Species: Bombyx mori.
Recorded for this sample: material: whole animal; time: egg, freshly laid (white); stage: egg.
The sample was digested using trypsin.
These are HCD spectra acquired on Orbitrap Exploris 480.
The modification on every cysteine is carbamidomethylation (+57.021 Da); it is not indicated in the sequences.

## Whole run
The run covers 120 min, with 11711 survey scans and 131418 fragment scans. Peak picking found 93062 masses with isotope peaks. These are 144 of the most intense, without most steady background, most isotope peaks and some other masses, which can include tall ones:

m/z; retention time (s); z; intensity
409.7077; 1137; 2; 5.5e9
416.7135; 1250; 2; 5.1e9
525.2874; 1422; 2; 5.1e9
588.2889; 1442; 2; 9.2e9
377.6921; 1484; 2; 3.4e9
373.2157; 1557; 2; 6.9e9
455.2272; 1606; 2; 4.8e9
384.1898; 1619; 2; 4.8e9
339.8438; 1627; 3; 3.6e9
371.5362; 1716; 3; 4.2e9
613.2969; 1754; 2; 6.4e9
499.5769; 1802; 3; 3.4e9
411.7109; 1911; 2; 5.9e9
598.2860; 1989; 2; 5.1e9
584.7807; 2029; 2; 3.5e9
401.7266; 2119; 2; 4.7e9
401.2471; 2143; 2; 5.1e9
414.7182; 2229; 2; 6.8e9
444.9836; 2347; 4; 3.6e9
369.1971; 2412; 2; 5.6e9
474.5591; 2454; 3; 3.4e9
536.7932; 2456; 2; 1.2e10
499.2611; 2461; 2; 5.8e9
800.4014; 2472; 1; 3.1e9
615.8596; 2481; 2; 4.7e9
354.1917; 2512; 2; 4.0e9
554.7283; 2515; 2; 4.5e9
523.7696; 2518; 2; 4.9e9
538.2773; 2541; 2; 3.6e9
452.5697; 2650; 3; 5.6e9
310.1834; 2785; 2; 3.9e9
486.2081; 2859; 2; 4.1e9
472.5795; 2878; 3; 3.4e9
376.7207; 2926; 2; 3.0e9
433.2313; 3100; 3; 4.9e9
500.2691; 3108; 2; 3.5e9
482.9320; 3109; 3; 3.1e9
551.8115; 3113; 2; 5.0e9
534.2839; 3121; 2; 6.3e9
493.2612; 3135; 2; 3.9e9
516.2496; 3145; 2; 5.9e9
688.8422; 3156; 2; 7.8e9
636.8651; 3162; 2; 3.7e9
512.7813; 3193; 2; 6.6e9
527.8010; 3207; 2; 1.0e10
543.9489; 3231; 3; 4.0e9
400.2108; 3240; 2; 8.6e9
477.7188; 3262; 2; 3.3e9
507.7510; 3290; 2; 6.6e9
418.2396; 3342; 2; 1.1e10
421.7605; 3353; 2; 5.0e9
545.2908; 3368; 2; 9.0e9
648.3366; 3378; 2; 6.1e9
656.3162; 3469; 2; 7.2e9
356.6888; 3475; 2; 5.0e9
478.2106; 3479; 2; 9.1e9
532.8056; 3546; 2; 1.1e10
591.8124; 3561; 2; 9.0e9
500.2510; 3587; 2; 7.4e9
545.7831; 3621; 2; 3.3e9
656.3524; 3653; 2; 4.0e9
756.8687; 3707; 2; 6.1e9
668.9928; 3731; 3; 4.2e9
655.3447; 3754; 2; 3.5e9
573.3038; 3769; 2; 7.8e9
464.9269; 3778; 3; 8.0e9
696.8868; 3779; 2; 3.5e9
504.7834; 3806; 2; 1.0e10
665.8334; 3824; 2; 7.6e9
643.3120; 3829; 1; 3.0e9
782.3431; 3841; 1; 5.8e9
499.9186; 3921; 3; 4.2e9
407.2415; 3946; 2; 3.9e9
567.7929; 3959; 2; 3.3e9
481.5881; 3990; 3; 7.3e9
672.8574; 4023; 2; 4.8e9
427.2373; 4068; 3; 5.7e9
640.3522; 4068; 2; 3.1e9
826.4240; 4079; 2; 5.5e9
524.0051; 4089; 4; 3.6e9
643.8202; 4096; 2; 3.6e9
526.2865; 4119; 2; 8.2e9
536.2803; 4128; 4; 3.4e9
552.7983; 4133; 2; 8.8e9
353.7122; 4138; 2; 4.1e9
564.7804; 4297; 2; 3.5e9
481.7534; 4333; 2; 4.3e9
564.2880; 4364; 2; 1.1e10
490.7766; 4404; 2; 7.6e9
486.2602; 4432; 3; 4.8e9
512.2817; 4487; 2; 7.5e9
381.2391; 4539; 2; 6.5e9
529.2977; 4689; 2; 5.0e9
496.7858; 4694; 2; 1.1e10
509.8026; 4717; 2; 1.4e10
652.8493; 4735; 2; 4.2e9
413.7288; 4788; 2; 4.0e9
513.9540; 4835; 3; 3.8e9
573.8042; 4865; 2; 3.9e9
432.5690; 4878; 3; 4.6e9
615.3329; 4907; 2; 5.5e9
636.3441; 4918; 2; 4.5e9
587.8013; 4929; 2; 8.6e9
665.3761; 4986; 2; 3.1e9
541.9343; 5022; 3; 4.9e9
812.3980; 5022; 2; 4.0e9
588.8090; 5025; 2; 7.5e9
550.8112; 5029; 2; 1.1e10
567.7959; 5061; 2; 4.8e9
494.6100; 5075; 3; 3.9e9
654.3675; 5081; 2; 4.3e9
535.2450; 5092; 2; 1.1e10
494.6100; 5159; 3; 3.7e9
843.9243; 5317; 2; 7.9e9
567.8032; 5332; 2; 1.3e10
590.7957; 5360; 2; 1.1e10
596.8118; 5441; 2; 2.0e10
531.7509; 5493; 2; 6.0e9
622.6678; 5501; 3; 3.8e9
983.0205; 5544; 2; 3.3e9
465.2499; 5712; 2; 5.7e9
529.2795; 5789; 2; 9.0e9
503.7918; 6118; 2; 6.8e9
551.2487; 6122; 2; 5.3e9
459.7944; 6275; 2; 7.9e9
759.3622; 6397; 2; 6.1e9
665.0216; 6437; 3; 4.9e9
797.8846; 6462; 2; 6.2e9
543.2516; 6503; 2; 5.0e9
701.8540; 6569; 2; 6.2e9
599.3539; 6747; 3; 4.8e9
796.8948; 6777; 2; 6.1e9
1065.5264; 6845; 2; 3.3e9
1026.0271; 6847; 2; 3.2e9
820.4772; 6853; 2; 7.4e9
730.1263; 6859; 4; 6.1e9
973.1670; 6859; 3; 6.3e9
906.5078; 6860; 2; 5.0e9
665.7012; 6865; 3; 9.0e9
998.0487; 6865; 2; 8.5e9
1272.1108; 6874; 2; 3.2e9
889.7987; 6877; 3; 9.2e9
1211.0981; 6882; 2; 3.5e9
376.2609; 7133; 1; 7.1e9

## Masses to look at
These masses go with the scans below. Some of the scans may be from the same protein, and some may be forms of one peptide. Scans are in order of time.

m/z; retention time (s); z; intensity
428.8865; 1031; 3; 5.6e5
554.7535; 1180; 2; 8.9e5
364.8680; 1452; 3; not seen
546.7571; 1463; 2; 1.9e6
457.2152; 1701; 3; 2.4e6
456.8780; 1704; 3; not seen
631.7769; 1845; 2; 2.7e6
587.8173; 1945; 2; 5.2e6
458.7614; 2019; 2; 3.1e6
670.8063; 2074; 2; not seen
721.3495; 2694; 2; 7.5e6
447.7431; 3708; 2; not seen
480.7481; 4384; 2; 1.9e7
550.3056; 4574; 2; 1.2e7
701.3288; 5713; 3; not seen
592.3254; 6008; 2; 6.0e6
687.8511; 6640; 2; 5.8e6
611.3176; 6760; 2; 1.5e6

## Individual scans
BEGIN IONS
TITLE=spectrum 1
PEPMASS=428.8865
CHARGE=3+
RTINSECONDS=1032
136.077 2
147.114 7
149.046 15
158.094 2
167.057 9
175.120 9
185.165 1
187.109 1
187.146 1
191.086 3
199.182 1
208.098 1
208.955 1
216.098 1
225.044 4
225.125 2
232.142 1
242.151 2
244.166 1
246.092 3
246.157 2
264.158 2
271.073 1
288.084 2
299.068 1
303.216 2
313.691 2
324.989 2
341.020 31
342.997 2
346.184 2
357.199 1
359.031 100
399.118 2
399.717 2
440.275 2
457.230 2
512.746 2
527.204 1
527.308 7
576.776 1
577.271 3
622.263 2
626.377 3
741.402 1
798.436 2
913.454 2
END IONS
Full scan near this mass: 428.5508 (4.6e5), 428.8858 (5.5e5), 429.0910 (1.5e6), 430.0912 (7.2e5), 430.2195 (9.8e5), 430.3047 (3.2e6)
Possible sequences:
- LQEDGDVSHKR at M+1: 0.99
Source protein: Arp2/3 complex 34 kDa subunit (A0A8R1WKH7)
Fragment matches:
y1-NH3: 158.094
y1: 175.120
b2-NH3: 225.125
b2: 242.151
y4^2: 264.158
y2: 303.216
y5^2: 313.691
y7^2: 399.717
y3: 440.275
y8^2: 457.230
y9-H2O^2: 512.746
y4: 527.308
y10-H2O^2: 576.776
y10-NH3^2: 577.271
y5: 626.377
y6: 741.402
y7: 798.436
y8: 913.454

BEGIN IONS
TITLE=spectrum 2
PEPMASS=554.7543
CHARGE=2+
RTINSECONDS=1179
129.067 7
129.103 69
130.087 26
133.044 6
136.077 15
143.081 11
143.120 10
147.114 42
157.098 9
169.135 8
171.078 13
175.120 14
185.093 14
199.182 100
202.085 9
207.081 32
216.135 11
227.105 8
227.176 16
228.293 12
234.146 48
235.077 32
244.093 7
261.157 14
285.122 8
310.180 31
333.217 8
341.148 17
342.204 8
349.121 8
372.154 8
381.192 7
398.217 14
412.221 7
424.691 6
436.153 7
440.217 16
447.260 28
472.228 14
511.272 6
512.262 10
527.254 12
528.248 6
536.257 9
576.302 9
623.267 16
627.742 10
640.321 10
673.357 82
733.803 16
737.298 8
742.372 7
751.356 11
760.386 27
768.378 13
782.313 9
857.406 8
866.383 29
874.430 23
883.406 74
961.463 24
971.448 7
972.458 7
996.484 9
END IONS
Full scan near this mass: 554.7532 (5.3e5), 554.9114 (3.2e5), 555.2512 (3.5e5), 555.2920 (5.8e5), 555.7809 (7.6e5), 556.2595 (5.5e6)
Possible sequences:
- M(+15.99)SNSPENVSK: 0.99
Source protein: Uncharacterized protein (101746841, A0A8R1WGH0)
Fragment matches:
y1-H2O: 129.103
y1-NH3: 130.087
y1: 147.114
b2-CH4SO: 171.078
a2: 207.081
y2-H2O: 216.135
y2: 234.146
b2: 235.077
b3-CH4SO: 285.122
y3: 333.217
PEN internal: 341.148
b3: 349.121
b4-CH4SO: 372.154
b4: 436.153
PENV internal: 440.217
y4: 447.260
y9-H2O^2: 472.228
PENVS internal: 527.254
y5: 576.302
y6: 673.357
y7-H2O: 742.372
y7: 760.386
y8-NH3: 857.406
y8: 874.430
y9: 961.463
Probably co-isolated: LIDQQNHNK, charge 2, m/z 555.29; its peaks: b2 227.176, y2 261.157, b3 342.204, y3 398.217, y4 512.262, y5 640.321, y6 768.378, y7 883.406

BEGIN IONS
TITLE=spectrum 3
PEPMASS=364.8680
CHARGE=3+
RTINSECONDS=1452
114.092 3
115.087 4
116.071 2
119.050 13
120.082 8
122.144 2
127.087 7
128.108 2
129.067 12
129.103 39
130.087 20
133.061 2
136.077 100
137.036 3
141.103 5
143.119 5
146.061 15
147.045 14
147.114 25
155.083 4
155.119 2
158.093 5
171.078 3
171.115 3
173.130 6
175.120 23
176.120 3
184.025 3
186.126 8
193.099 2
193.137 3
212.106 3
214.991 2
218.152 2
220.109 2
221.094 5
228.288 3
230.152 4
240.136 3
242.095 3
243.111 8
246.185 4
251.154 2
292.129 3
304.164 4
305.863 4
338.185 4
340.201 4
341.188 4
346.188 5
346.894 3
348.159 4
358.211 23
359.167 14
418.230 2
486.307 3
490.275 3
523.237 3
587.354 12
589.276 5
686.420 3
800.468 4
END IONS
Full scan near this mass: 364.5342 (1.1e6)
Possible sequences:
- YGANVTKPNK at M+1: 0.99
Source protein: 3'(2'),5'-bisphosphate nucleotidase 1 (A0A8R1WGA8)
Fragment matches:
GA internal: 129.067
y1-H2O: 129.103
y1-NH3: 130.087
imm. Y: 136.077
y1: 147.114
a2: 193.099
PN internal: 212.106
b2: 221.094
TK internal: 230.152
GAN internal: 243.111
b3: 292.129
y3-H2O: 340.201
y3-NH3: 341.188
y3: 358.211
y4: 486.307
y5: 587.354
y6: 686.420
y7: 800.468

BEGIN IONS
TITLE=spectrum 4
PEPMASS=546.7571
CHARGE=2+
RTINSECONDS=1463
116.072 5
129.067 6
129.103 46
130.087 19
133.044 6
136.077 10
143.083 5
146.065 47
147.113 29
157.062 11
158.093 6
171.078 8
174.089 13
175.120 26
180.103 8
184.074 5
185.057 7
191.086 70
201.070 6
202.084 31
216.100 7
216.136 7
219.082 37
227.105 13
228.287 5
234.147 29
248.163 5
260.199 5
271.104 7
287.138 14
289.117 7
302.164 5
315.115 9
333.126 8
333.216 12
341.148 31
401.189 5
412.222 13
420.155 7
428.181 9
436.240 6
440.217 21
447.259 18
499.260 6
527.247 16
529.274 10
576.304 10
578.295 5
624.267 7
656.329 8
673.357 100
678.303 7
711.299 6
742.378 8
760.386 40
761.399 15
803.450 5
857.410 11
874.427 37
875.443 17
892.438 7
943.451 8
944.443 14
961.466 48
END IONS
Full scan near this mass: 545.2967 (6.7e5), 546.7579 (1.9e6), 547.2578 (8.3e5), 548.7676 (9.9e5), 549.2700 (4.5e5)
Against scan 2, the neutral mass is about 15.99 Da lighter. The peaks in common include that scan's y2, y3, y4, y5, y6, y7, y8 and y9. Shifted by that mass: that scan's b2 to 219.082, b3 to 333.126, b4 to 420.155.
Possible sequences:
- MSNSPENVSK: 0.99
Source protein: Uncharacterized protein (101746841, A0A8R1WGH0)
Fragment matches:
y1-H2O: 129.103
y1-NH3: 130.087
y1: 147.113
SN-CO internal: 174.089
SN-H2O internal: 184.074
a2: 191.086
b2-H2O: 201.070
SN internal: 202.084
y2-H2O: 216.136
b2: 219.082
PE internal: 227.105
y2: 234.147
SNS-H2O internal: 271.104
SNS internal: 289.117
b3-H2O: 315.115
b3: 333.126
y3: 333.216
PEN internal: 341.148
b4: 420.155
NSPE internal: 428.181
PENV internal: 440.217
y4: 447.259
PENVS internal: 527.247
y5: 576.304
y6-NH3: 656.329
y6: 673.357
y7-H2O: 742.378
y7: 760.386
y8-NH3: 857.410
y8: 874.427
y9-H2O: 943.451
y9-NH3: 944.443
y9: 961.466

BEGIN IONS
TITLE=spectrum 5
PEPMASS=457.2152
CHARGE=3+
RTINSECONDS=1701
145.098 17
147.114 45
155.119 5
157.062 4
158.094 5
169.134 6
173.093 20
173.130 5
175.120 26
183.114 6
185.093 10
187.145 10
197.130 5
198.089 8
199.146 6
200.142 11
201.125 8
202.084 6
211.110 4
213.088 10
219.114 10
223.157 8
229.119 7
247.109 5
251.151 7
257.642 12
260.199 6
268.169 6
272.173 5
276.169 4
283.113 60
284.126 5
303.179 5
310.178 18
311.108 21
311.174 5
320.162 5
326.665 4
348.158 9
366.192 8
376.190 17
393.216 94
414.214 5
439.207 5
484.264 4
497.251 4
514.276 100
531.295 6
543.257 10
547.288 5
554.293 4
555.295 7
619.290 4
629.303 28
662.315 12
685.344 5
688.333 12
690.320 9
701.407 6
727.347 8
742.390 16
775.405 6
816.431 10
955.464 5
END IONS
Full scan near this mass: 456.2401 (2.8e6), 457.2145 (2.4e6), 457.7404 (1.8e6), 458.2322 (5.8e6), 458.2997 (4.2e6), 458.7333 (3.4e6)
Possible sequences:
- ARADEHAEWER: 0.75
Fragment matches:
y1-NH3: 158.094
y1: 175.120
b4: 414.214
b5: 543.257
y4: 619.290
y5: 690.320

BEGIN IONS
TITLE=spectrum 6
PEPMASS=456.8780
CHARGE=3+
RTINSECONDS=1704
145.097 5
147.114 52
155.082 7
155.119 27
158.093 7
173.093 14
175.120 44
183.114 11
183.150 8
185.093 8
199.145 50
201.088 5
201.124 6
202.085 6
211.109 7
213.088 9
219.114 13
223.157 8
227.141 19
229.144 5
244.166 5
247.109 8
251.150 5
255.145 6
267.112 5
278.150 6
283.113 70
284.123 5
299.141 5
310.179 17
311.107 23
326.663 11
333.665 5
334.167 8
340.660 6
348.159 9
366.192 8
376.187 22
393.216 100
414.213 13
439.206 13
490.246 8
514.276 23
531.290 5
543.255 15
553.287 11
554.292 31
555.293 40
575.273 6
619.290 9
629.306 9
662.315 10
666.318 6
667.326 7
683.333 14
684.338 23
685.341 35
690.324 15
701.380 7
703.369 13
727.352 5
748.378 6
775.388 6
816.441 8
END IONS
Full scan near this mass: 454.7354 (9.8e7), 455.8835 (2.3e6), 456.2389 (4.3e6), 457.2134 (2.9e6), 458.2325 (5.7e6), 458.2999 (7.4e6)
Possible sequences: no peptide assigned

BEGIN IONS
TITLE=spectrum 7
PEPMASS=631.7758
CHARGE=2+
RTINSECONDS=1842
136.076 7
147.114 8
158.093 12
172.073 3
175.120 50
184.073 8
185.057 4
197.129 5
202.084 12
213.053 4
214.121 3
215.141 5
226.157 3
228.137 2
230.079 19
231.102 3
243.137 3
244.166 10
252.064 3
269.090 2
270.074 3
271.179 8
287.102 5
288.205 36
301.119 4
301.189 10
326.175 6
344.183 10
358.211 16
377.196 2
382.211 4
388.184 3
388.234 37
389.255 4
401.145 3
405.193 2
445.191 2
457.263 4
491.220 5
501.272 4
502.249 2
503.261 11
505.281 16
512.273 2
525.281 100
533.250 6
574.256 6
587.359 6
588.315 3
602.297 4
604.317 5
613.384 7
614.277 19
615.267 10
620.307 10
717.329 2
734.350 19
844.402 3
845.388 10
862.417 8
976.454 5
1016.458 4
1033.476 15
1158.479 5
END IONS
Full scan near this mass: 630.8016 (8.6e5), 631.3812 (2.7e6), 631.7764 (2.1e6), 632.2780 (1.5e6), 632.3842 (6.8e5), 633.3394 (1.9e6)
Possible sequences:
- NDGNQNDFGGPK: 0.99
Source protein: RNA helicase (A0A8R1WKE7)
Fragment matches:
y1: 147.114
a2: 202.084
b2-NH3: 213.053
y2-H2O: 226.157
b2: 230.079
y2: 244.166
b3-H2O: 269.090
b3-NH3: 270.074
b3: 287.102
y3: 301.189
y4: 358.211
b4: 401.145
y5: 505.281
y6-H2O: 602.297
y6: 620.307
y7-NH3: 717.329
y7: 734.350
y8-H2O: 844.402
y8-NH3: 845.388
y8: 862.417
y9: 976.454
y10-NH3: 1016.458
y10: 1033.476

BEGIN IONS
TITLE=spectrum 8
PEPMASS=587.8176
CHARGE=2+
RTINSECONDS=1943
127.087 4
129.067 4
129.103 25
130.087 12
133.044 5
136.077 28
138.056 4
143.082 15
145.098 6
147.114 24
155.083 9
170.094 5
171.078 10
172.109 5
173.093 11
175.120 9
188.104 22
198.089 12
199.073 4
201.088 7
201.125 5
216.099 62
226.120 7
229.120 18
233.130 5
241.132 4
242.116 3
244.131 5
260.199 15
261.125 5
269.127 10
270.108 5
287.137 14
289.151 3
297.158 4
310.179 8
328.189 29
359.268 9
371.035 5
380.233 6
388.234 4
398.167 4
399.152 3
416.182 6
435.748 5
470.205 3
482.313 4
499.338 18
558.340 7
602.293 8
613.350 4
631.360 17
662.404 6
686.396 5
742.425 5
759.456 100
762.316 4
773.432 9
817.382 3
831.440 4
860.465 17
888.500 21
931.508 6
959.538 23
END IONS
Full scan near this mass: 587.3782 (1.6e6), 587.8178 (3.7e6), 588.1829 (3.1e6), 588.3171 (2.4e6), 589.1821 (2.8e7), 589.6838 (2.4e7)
Possible sequences:
- AATASSQAVNVR: 0.90
Source protein: Salivary secreted peptide (100216500, A0A8R2R6D1)
Fragment matches:
b2: 143.082
y1: 175.120
b3-H2O: 226.120
b3: 244.131
b4-H2O: 297.158
y3: 388.234
y5: 558.340
y6: 686.396
y7: 773.432
y8: 860.465
y9: 931.508

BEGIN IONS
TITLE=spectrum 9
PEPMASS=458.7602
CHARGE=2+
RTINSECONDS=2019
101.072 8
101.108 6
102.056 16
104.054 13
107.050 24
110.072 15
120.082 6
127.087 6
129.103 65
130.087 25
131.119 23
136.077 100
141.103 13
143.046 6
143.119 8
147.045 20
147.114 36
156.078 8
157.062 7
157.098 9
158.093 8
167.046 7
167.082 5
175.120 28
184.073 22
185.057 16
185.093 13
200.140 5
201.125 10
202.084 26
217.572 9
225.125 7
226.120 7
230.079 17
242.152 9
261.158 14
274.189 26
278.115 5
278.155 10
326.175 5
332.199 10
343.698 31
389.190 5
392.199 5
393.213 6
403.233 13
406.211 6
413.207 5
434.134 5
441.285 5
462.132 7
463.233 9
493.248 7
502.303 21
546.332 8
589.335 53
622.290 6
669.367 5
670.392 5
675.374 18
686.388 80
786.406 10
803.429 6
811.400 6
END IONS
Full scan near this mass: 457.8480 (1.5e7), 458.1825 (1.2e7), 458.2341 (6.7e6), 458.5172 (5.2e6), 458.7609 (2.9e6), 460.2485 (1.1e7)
Possible sequences:
- LQETLANK: 0.90
Source protein: 3'(2'),5'-bisphosphate nucleotidase 1 (A0A8R1WGA8)
Fragment matches:
imm. Q: 101.072
imm. K: 101.108
imm. E: 102.056
y1-H2O: 129.103
y1-NH3: 130.087
y1: 147.114
b2-NH3: 225.125
b2: 242.152
y2: 261.158
y3: 332.199
y7-H2O^2: 393.213
y5: 546.332
y6: 675.374
y7-NH3: 786.406
y7: 803.429

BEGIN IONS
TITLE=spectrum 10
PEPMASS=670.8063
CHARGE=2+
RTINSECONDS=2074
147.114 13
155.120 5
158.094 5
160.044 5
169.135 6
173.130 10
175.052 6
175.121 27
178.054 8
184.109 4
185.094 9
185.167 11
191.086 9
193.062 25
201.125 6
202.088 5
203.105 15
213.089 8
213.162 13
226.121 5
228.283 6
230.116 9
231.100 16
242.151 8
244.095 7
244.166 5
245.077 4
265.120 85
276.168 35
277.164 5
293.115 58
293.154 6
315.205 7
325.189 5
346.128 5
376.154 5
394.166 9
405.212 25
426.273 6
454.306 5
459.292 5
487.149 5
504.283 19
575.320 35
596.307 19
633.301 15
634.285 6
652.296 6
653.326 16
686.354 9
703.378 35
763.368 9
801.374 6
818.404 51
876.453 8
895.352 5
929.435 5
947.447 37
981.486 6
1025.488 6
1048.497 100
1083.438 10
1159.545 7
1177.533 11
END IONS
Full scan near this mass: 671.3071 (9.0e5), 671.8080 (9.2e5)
Possible sequences:
- YETEDQAVETR: 0.99
Source protein: Venom dipeptidyl peptidase 4 (100270778, A0A8R2R648)
Fragment matches:
y1-NH3: 158.094
y1: 175.121
ET-CO internal: 203.105
ET-H2O internal: 213.089
ET internal: 231.100
DQ internal: 244.095
ED internal: 245.077
a2: 265.120
y2: 276.168
b2: 293.115
TED internal: 346.128
b3-H2O: 376.154
b3: 394.166
y3: 405.212
y4: 504.283
y5: 575.320
y6-NH3: 686.354
y6: 703.378
y7-NH3: 801.374
y7: 818.404
y8-H2O: 929.435
y8: 947.447
y9: 1048.497
y10-H2O: 1159.545
y10: 1177.533

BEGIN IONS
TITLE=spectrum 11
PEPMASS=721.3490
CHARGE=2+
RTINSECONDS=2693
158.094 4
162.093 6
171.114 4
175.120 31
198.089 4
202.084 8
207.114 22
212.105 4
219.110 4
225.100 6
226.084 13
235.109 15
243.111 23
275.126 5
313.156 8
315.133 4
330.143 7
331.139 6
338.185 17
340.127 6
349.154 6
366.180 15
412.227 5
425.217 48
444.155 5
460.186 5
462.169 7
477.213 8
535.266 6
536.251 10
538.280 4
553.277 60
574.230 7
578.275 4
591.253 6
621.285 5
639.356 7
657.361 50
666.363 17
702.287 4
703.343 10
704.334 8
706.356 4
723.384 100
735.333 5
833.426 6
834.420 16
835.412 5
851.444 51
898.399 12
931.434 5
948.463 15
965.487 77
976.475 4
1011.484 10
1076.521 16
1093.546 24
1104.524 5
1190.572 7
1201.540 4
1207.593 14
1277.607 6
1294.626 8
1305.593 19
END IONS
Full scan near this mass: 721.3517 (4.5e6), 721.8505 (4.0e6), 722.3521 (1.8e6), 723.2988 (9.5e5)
Possible sequences:
- FSNQNQGIQSYR: 0.99
Source protein: RNA helicase (A0A8R1WKE7)
Fragment matches:
y1-NH3: 158.094
GI internal: 171.114
y1: 175.120
SN internal: 202.084
a2: 207.114
b2: 235.109
NQ internal: 243.111
SNQ internal: 330.143
b3-H2O: 331.139
y2: 338.185
b3: 349.154
y3: 425.217
b4-NH3: 460.186
b4: 477.213
y4-H2O: 535.266
y4-NH3: 536.251
y4: 553.277
b5-NH3: 574.230
b5: 591.253
y5: 666.363
b6-NH3: 702.287
y6-NH3: 706.356
y6: 723.384
y7-H2O: 833.426
y7-NH3: 834.420
y7: 851.444
y8-NH3: 948.463
y8: 965.487
y9-NH3: 1076.521
y9: 1093.546
b10: 1104.524
y10-NH3: 1190.572
y10: 1207.593
y11-NH3: 1277.607
y11: 1294.626

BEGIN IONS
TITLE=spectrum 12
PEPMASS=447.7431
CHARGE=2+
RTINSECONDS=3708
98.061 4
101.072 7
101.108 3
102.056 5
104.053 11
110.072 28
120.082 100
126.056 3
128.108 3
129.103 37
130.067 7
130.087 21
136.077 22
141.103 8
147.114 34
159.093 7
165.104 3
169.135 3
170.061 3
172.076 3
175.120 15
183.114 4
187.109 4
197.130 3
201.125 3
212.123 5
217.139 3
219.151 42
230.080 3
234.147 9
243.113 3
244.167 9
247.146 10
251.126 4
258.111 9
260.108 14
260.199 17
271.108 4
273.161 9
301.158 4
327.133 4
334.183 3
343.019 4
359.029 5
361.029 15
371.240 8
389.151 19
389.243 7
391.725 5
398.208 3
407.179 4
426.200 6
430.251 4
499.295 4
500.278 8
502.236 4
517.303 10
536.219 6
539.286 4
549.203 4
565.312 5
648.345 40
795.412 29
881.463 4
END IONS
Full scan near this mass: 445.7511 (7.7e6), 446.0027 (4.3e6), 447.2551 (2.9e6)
Possible sequences:
- VFMQELK: 0.99
Source protein: Arp2/3 complex 34 kDa subunit (A0A8R1WKH7)
Fragment matches:
imm. Q: 101.072
imm. K: 101.108
imm. E: 102.056
imm. M: 104.053
imm. F: 120.082
y1-H2O: 129.103
y1-NH3: 130.087
y1: 147.114
a2: 219.151
b2: 247.146
QE internal: 258.111
MQ internal: 260.108
y2: 260.199
MQE internal: 389.151
y3: 389.243
y6^2: 398.208
FMQ internal: 407.179
y4-H2O: 499.295
y4-NH3: 500.278
MQEL internal: 502.236
y4: 517.303
FMQE internal: 536.219
y5: 648.345
y6: 795.412

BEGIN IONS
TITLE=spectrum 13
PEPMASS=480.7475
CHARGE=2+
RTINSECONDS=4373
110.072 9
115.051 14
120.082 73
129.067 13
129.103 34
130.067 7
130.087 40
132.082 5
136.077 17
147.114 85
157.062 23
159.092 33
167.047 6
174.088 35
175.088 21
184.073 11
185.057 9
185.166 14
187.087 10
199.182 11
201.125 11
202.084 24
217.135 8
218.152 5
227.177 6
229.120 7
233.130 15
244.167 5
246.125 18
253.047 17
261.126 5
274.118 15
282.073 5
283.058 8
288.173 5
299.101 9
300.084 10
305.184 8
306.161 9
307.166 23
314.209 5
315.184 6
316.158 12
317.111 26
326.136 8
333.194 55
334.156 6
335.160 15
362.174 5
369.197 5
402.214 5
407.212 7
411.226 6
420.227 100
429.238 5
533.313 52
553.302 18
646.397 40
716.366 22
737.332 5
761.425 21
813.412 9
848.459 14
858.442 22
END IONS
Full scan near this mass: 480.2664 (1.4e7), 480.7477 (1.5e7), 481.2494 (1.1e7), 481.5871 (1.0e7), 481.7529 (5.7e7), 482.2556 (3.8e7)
Possible sequences:
- FPYTFSAK: 0.99
Source protein: Uncharacterized protein (101746841, A0A8R1WGH0)
Fragment matches:
imm. F: 120.082
y1-H2O: 129.103
y1-NH3: 130.087
imm. Y: 136.077
y1: 147.114
y2-NH3: 201.125
a2: 217.135
y2: 218.152
y3: 305.184
PYT internal: 362.174
y7^2: 407.212
y5: 553.302
y6: 716.366
y7: 813.412

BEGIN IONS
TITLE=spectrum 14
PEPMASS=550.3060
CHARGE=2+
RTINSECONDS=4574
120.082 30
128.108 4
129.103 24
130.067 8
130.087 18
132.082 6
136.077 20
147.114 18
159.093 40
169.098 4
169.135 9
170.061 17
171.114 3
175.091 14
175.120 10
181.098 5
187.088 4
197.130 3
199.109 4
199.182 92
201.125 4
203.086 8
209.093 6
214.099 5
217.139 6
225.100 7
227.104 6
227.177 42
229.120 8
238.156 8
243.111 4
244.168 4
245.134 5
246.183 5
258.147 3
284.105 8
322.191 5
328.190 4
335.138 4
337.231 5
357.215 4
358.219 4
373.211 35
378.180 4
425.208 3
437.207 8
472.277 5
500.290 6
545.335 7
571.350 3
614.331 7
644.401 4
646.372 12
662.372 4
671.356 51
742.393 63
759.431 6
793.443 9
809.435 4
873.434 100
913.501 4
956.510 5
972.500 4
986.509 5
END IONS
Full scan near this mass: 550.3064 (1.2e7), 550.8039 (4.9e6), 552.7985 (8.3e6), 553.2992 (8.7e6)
Possible sequences:
- EPIDVGIEVK at M+1: 0.85
Source protein: Alanine--glyoxylate aminotransferase 2, mitochondrial (A0A8R1WNA8)
Fragment matches:
y1-H2O: 129.103
y1-NH3: 130.087
y1: 147.114
a2: 199.109
b2-H2O: 209.093
b2: 227.104
y2: 246.183
y3-H2O: 357.215
b4-H2O: 437.207
y5: 545.335
y6: 644.401
y7: 759.431

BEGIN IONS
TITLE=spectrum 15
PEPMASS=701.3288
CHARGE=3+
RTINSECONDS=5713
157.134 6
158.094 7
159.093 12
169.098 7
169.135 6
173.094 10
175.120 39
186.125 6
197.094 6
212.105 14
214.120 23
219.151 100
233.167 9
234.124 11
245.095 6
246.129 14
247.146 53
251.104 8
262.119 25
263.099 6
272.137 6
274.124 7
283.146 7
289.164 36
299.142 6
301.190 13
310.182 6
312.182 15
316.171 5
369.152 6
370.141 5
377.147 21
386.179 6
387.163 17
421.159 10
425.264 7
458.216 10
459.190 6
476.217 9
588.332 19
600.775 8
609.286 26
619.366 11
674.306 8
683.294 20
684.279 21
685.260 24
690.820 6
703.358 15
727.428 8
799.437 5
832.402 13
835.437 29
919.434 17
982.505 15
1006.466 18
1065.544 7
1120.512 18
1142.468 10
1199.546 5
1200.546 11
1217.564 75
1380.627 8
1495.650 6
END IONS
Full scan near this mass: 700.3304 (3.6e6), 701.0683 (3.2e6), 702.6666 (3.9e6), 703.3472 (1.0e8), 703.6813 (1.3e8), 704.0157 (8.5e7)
Possible sequences:
- FVVNFDYPNSSEDYIHR: 0.99
Source protein: RNA helicase (A0A8R1WKE7)
Fragment matches:
y1-NH3: 158.094
y1: 175.120
VN-CO internal: 186.125
PN internal: 212.105
VN internal: 214.120
a2: 219.151
NF-CO internal: 234.124
b2: 247.146
NF internal: 262.119
y2: 312.182
NFD internal: 377.147
y3: 425.264
VNFD internal: 476.217
y4: 588.332
y10-NH3^2: 600.775
y10^2: 609.286
y11^2: 690.820
y5: 703.358
y6: 832.402
y7: 919.434
y8: 1006.466
y9: 1120.512
y10-H2O: 1199.546
y10-NH3: 1200.546
y10: 1217.564
y11: 1380.627
y12: 1495.650

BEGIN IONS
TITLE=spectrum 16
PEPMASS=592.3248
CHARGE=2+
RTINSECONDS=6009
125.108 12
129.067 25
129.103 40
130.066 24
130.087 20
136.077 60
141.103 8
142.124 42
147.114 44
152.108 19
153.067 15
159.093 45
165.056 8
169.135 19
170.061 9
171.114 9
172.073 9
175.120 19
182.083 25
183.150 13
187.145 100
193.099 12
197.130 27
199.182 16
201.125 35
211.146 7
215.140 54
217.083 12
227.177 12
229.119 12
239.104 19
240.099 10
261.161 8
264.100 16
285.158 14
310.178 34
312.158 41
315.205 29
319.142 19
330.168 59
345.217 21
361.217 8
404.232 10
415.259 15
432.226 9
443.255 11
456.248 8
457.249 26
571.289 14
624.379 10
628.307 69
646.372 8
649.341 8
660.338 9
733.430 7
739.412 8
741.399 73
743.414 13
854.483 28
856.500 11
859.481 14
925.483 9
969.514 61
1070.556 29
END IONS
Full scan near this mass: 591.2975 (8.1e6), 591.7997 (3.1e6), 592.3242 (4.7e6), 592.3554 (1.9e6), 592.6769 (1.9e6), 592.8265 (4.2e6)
Possible sequences:
- LTDILGNFYK: 0.99
Source protein: 3'(2'),5'-bisphosphate nucleotidase 1 (A0A8R1WGA8)
Fragment matches:
y1-H2O: 129.103
y1-NH3: 130.087
imm. Y: 136.077
y1: 147.114
LG internal: 171.114
GN internal: 172.073
a2: 187.145
b2-H2O: 197.130
IL-CO internal: 199.182
DI-CO internal: 201.125
b2: 215.140
TD internal: 217.083
IL internal: 227.177
DI internal: 229.119
LGN internal: 285.158
y2: 310.178
b3-H2O: 312.158
GNF internal: 319.142
b3: 330.168
a4: 415.259
LGNF internal: 432.226
b4: 443.255
y3: 457.249
y4: 571.289
y5: 628.307
y6: 741.399
y7: 854.483
y8: 969.514
y9: 1070.556

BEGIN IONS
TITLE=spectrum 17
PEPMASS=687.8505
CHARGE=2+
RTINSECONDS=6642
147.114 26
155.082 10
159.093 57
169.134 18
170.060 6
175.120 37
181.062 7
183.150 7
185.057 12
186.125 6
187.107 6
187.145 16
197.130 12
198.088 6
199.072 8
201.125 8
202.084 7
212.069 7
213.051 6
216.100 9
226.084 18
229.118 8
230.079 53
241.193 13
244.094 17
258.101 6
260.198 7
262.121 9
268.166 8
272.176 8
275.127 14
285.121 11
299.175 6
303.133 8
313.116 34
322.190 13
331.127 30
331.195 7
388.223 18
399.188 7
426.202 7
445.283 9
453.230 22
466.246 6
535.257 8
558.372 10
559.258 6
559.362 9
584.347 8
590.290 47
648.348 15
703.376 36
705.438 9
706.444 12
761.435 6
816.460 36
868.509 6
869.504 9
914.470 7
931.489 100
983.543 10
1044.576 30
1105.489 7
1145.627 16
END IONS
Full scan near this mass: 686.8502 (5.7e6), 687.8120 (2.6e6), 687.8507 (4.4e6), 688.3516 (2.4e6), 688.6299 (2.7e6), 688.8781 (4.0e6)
Possible sequences:
- DNTIDLLHMFR: 0.99
Source protein: Arp2/3 complex 34 kDa subunit (A0A8R1WKH7)
Fragment matches:
y1: 175.120
NT-H2O internal: 198.088
ID-CO internal: 201.125
a2: 202.084
b2-H2O: 212.069
b2-NH3: 213.051
NT internal: 216.100
ID internal: 229.118
b2: 230.079
a3: 303.133
b3-H2O: 313.116
y2: 322.190
b3: 331.127
b4-H2O: 426.202
y3: 453.230
y7^2: 466.246
y4: 590.290
y5: 703.376
y6: 816.460
y7: 931.489
y8: 1044.576
y9: 1145.627

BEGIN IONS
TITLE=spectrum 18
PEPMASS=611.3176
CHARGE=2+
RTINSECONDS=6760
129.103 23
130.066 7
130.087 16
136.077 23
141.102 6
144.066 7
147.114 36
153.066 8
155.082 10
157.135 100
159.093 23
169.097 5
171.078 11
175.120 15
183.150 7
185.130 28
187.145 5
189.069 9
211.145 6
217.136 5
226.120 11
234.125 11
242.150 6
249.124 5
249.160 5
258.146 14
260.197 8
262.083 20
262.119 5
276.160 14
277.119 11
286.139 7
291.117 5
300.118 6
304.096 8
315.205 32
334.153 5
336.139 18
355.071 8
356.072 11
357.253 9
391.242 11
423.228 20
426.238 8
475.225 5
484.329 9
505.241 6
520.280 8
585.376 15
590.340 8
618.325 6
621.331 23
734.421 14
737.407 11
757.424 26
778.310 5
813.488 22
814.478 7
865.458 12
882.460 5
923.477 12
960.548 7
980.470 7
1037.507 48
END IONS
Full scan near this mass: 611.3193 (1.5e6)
Possible sequences:
- ALGDMITEMLK: 0.99
Source protein: Alanine--glyoxylate aminotransferase 2, mitochondrial (A0A8R1WNA8)
Fragment matches:
y1-H2O: 129.103
y1-NH3: 130.087
y1: 147.114
a2: 157.135
b2: 185.130
b3: 242.150
y2: 260.197
LGD internal: 286.139
GDM internal: 304.096
y3: 391.242
MITE internal: 475.225
y4: 520.280
y5: 621.331
y6: 734.421
y7: 865.458
y8: 980.470
y9: 1037.507

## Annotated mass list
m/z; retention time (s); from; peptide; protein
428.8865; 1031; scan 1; LQEDGDVSHKR at M+1; Arp2/3 complex 34 kDa subunit (A0A8R1WKH7)
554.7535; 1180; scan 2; M(+15.99)SNSPENVSK; Uncharacterized protein (A0A8R1WGH0)
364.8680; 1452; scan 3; YGANVTKPNK at M+1; 3'(2'),5'-bisphosphate nucleotidase 1 (A0A8R1WGA8)
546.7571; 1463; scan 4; MSNSPENVSK; Uncharacterized protein (A0A8R1WGH0)
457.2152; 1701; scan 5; ARADEHAEWER (uncertain); -
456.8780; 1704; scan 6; no label; -
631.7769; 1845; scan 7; NDGNQNDFGGPK; RNA helicase (A0A8R1WKE7)
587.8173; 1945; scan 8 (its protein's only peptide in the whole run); AATASSQAVNVR; Salivary secreted peptide (A0A8R2R6D1) (rests on one peptide)
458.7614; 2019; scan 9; LQETLANK; 3'(2'),5'-bisphosphate nucleotidase 1 (A0A8R1WGA8)
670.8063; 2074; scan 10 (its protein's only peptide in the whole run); YETEDQAVETR; Venom dipeptidyl peptidase 4 (A0A8R2R648) (rests on one peptide)
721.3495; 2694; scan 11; FSNQNQGIQSYR; RNA helicase (A0A8R1WKE7)
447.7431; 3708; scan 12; VFMQELK; Arp2/3 complex 34 kDa subunit (A0A8R1WKH7)
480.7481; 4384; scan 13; FPYTFSAK; Uncharacterized protein (A0A8R1WGH0)
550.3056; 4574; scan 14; EPIDVGIEVK at M+1; Alanine--glyoxylate aminotransferase 2, mitochondrial (A0A8R1WNA8)
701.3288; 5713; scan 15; FVVNFDYPNSSEDYIHR; RNA helicase (A0A8R1WKE7)
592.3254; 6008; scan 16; LTDILGNFYK; 3'(2'),5'-bisphosphate nucleotidase 1 (A0A8R1WGA8)
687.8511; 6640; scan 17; DNTIDLLHMFR; Arp2/3 complex 34 kDa subunit (A0A8R1WKH7)
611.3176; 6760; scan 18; ALGDMITEMLK; Alanine--glyoxylate aminotransferase 2, mitochondrial (A0A8R1WNA8)

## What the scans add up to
- Scans 1, 12 and 17: 3 peptides of Arp2/3 complex 34 kDa subunit (A0A8R1WKH7). These scans cover residues 131-141, 180-186 and 238-248 of its 303 residues.
- Scans 2, 4 and 13: 2 peptides of Uncharacterized protein (101746841, A0A8R1WGH0). These scans cover residues 11-18 and 54-63 of its 76 residues.
- Scans 3, 9 and 16: 3 peptides of 3'(2'),5'-bisphosphate nucleotidase 1 (A0A8R1WGA8). These scans cover residues 297-316 and 339-346 of its 346 residues.
- Scans 7, 11 and 15: 3 peptides of RNA helicase (A0A8R1WKE7). These scans cover residues 69-80, 551-567 and 674-685 of its 823 residues.
- Scans 14 and 18: 2 peptides of Alanine--glyoxylate aminotransferase 2, mitochondrial (A0A8R1WNA8). These scans cover residues 533-542 and 814-824 of its 859 residues.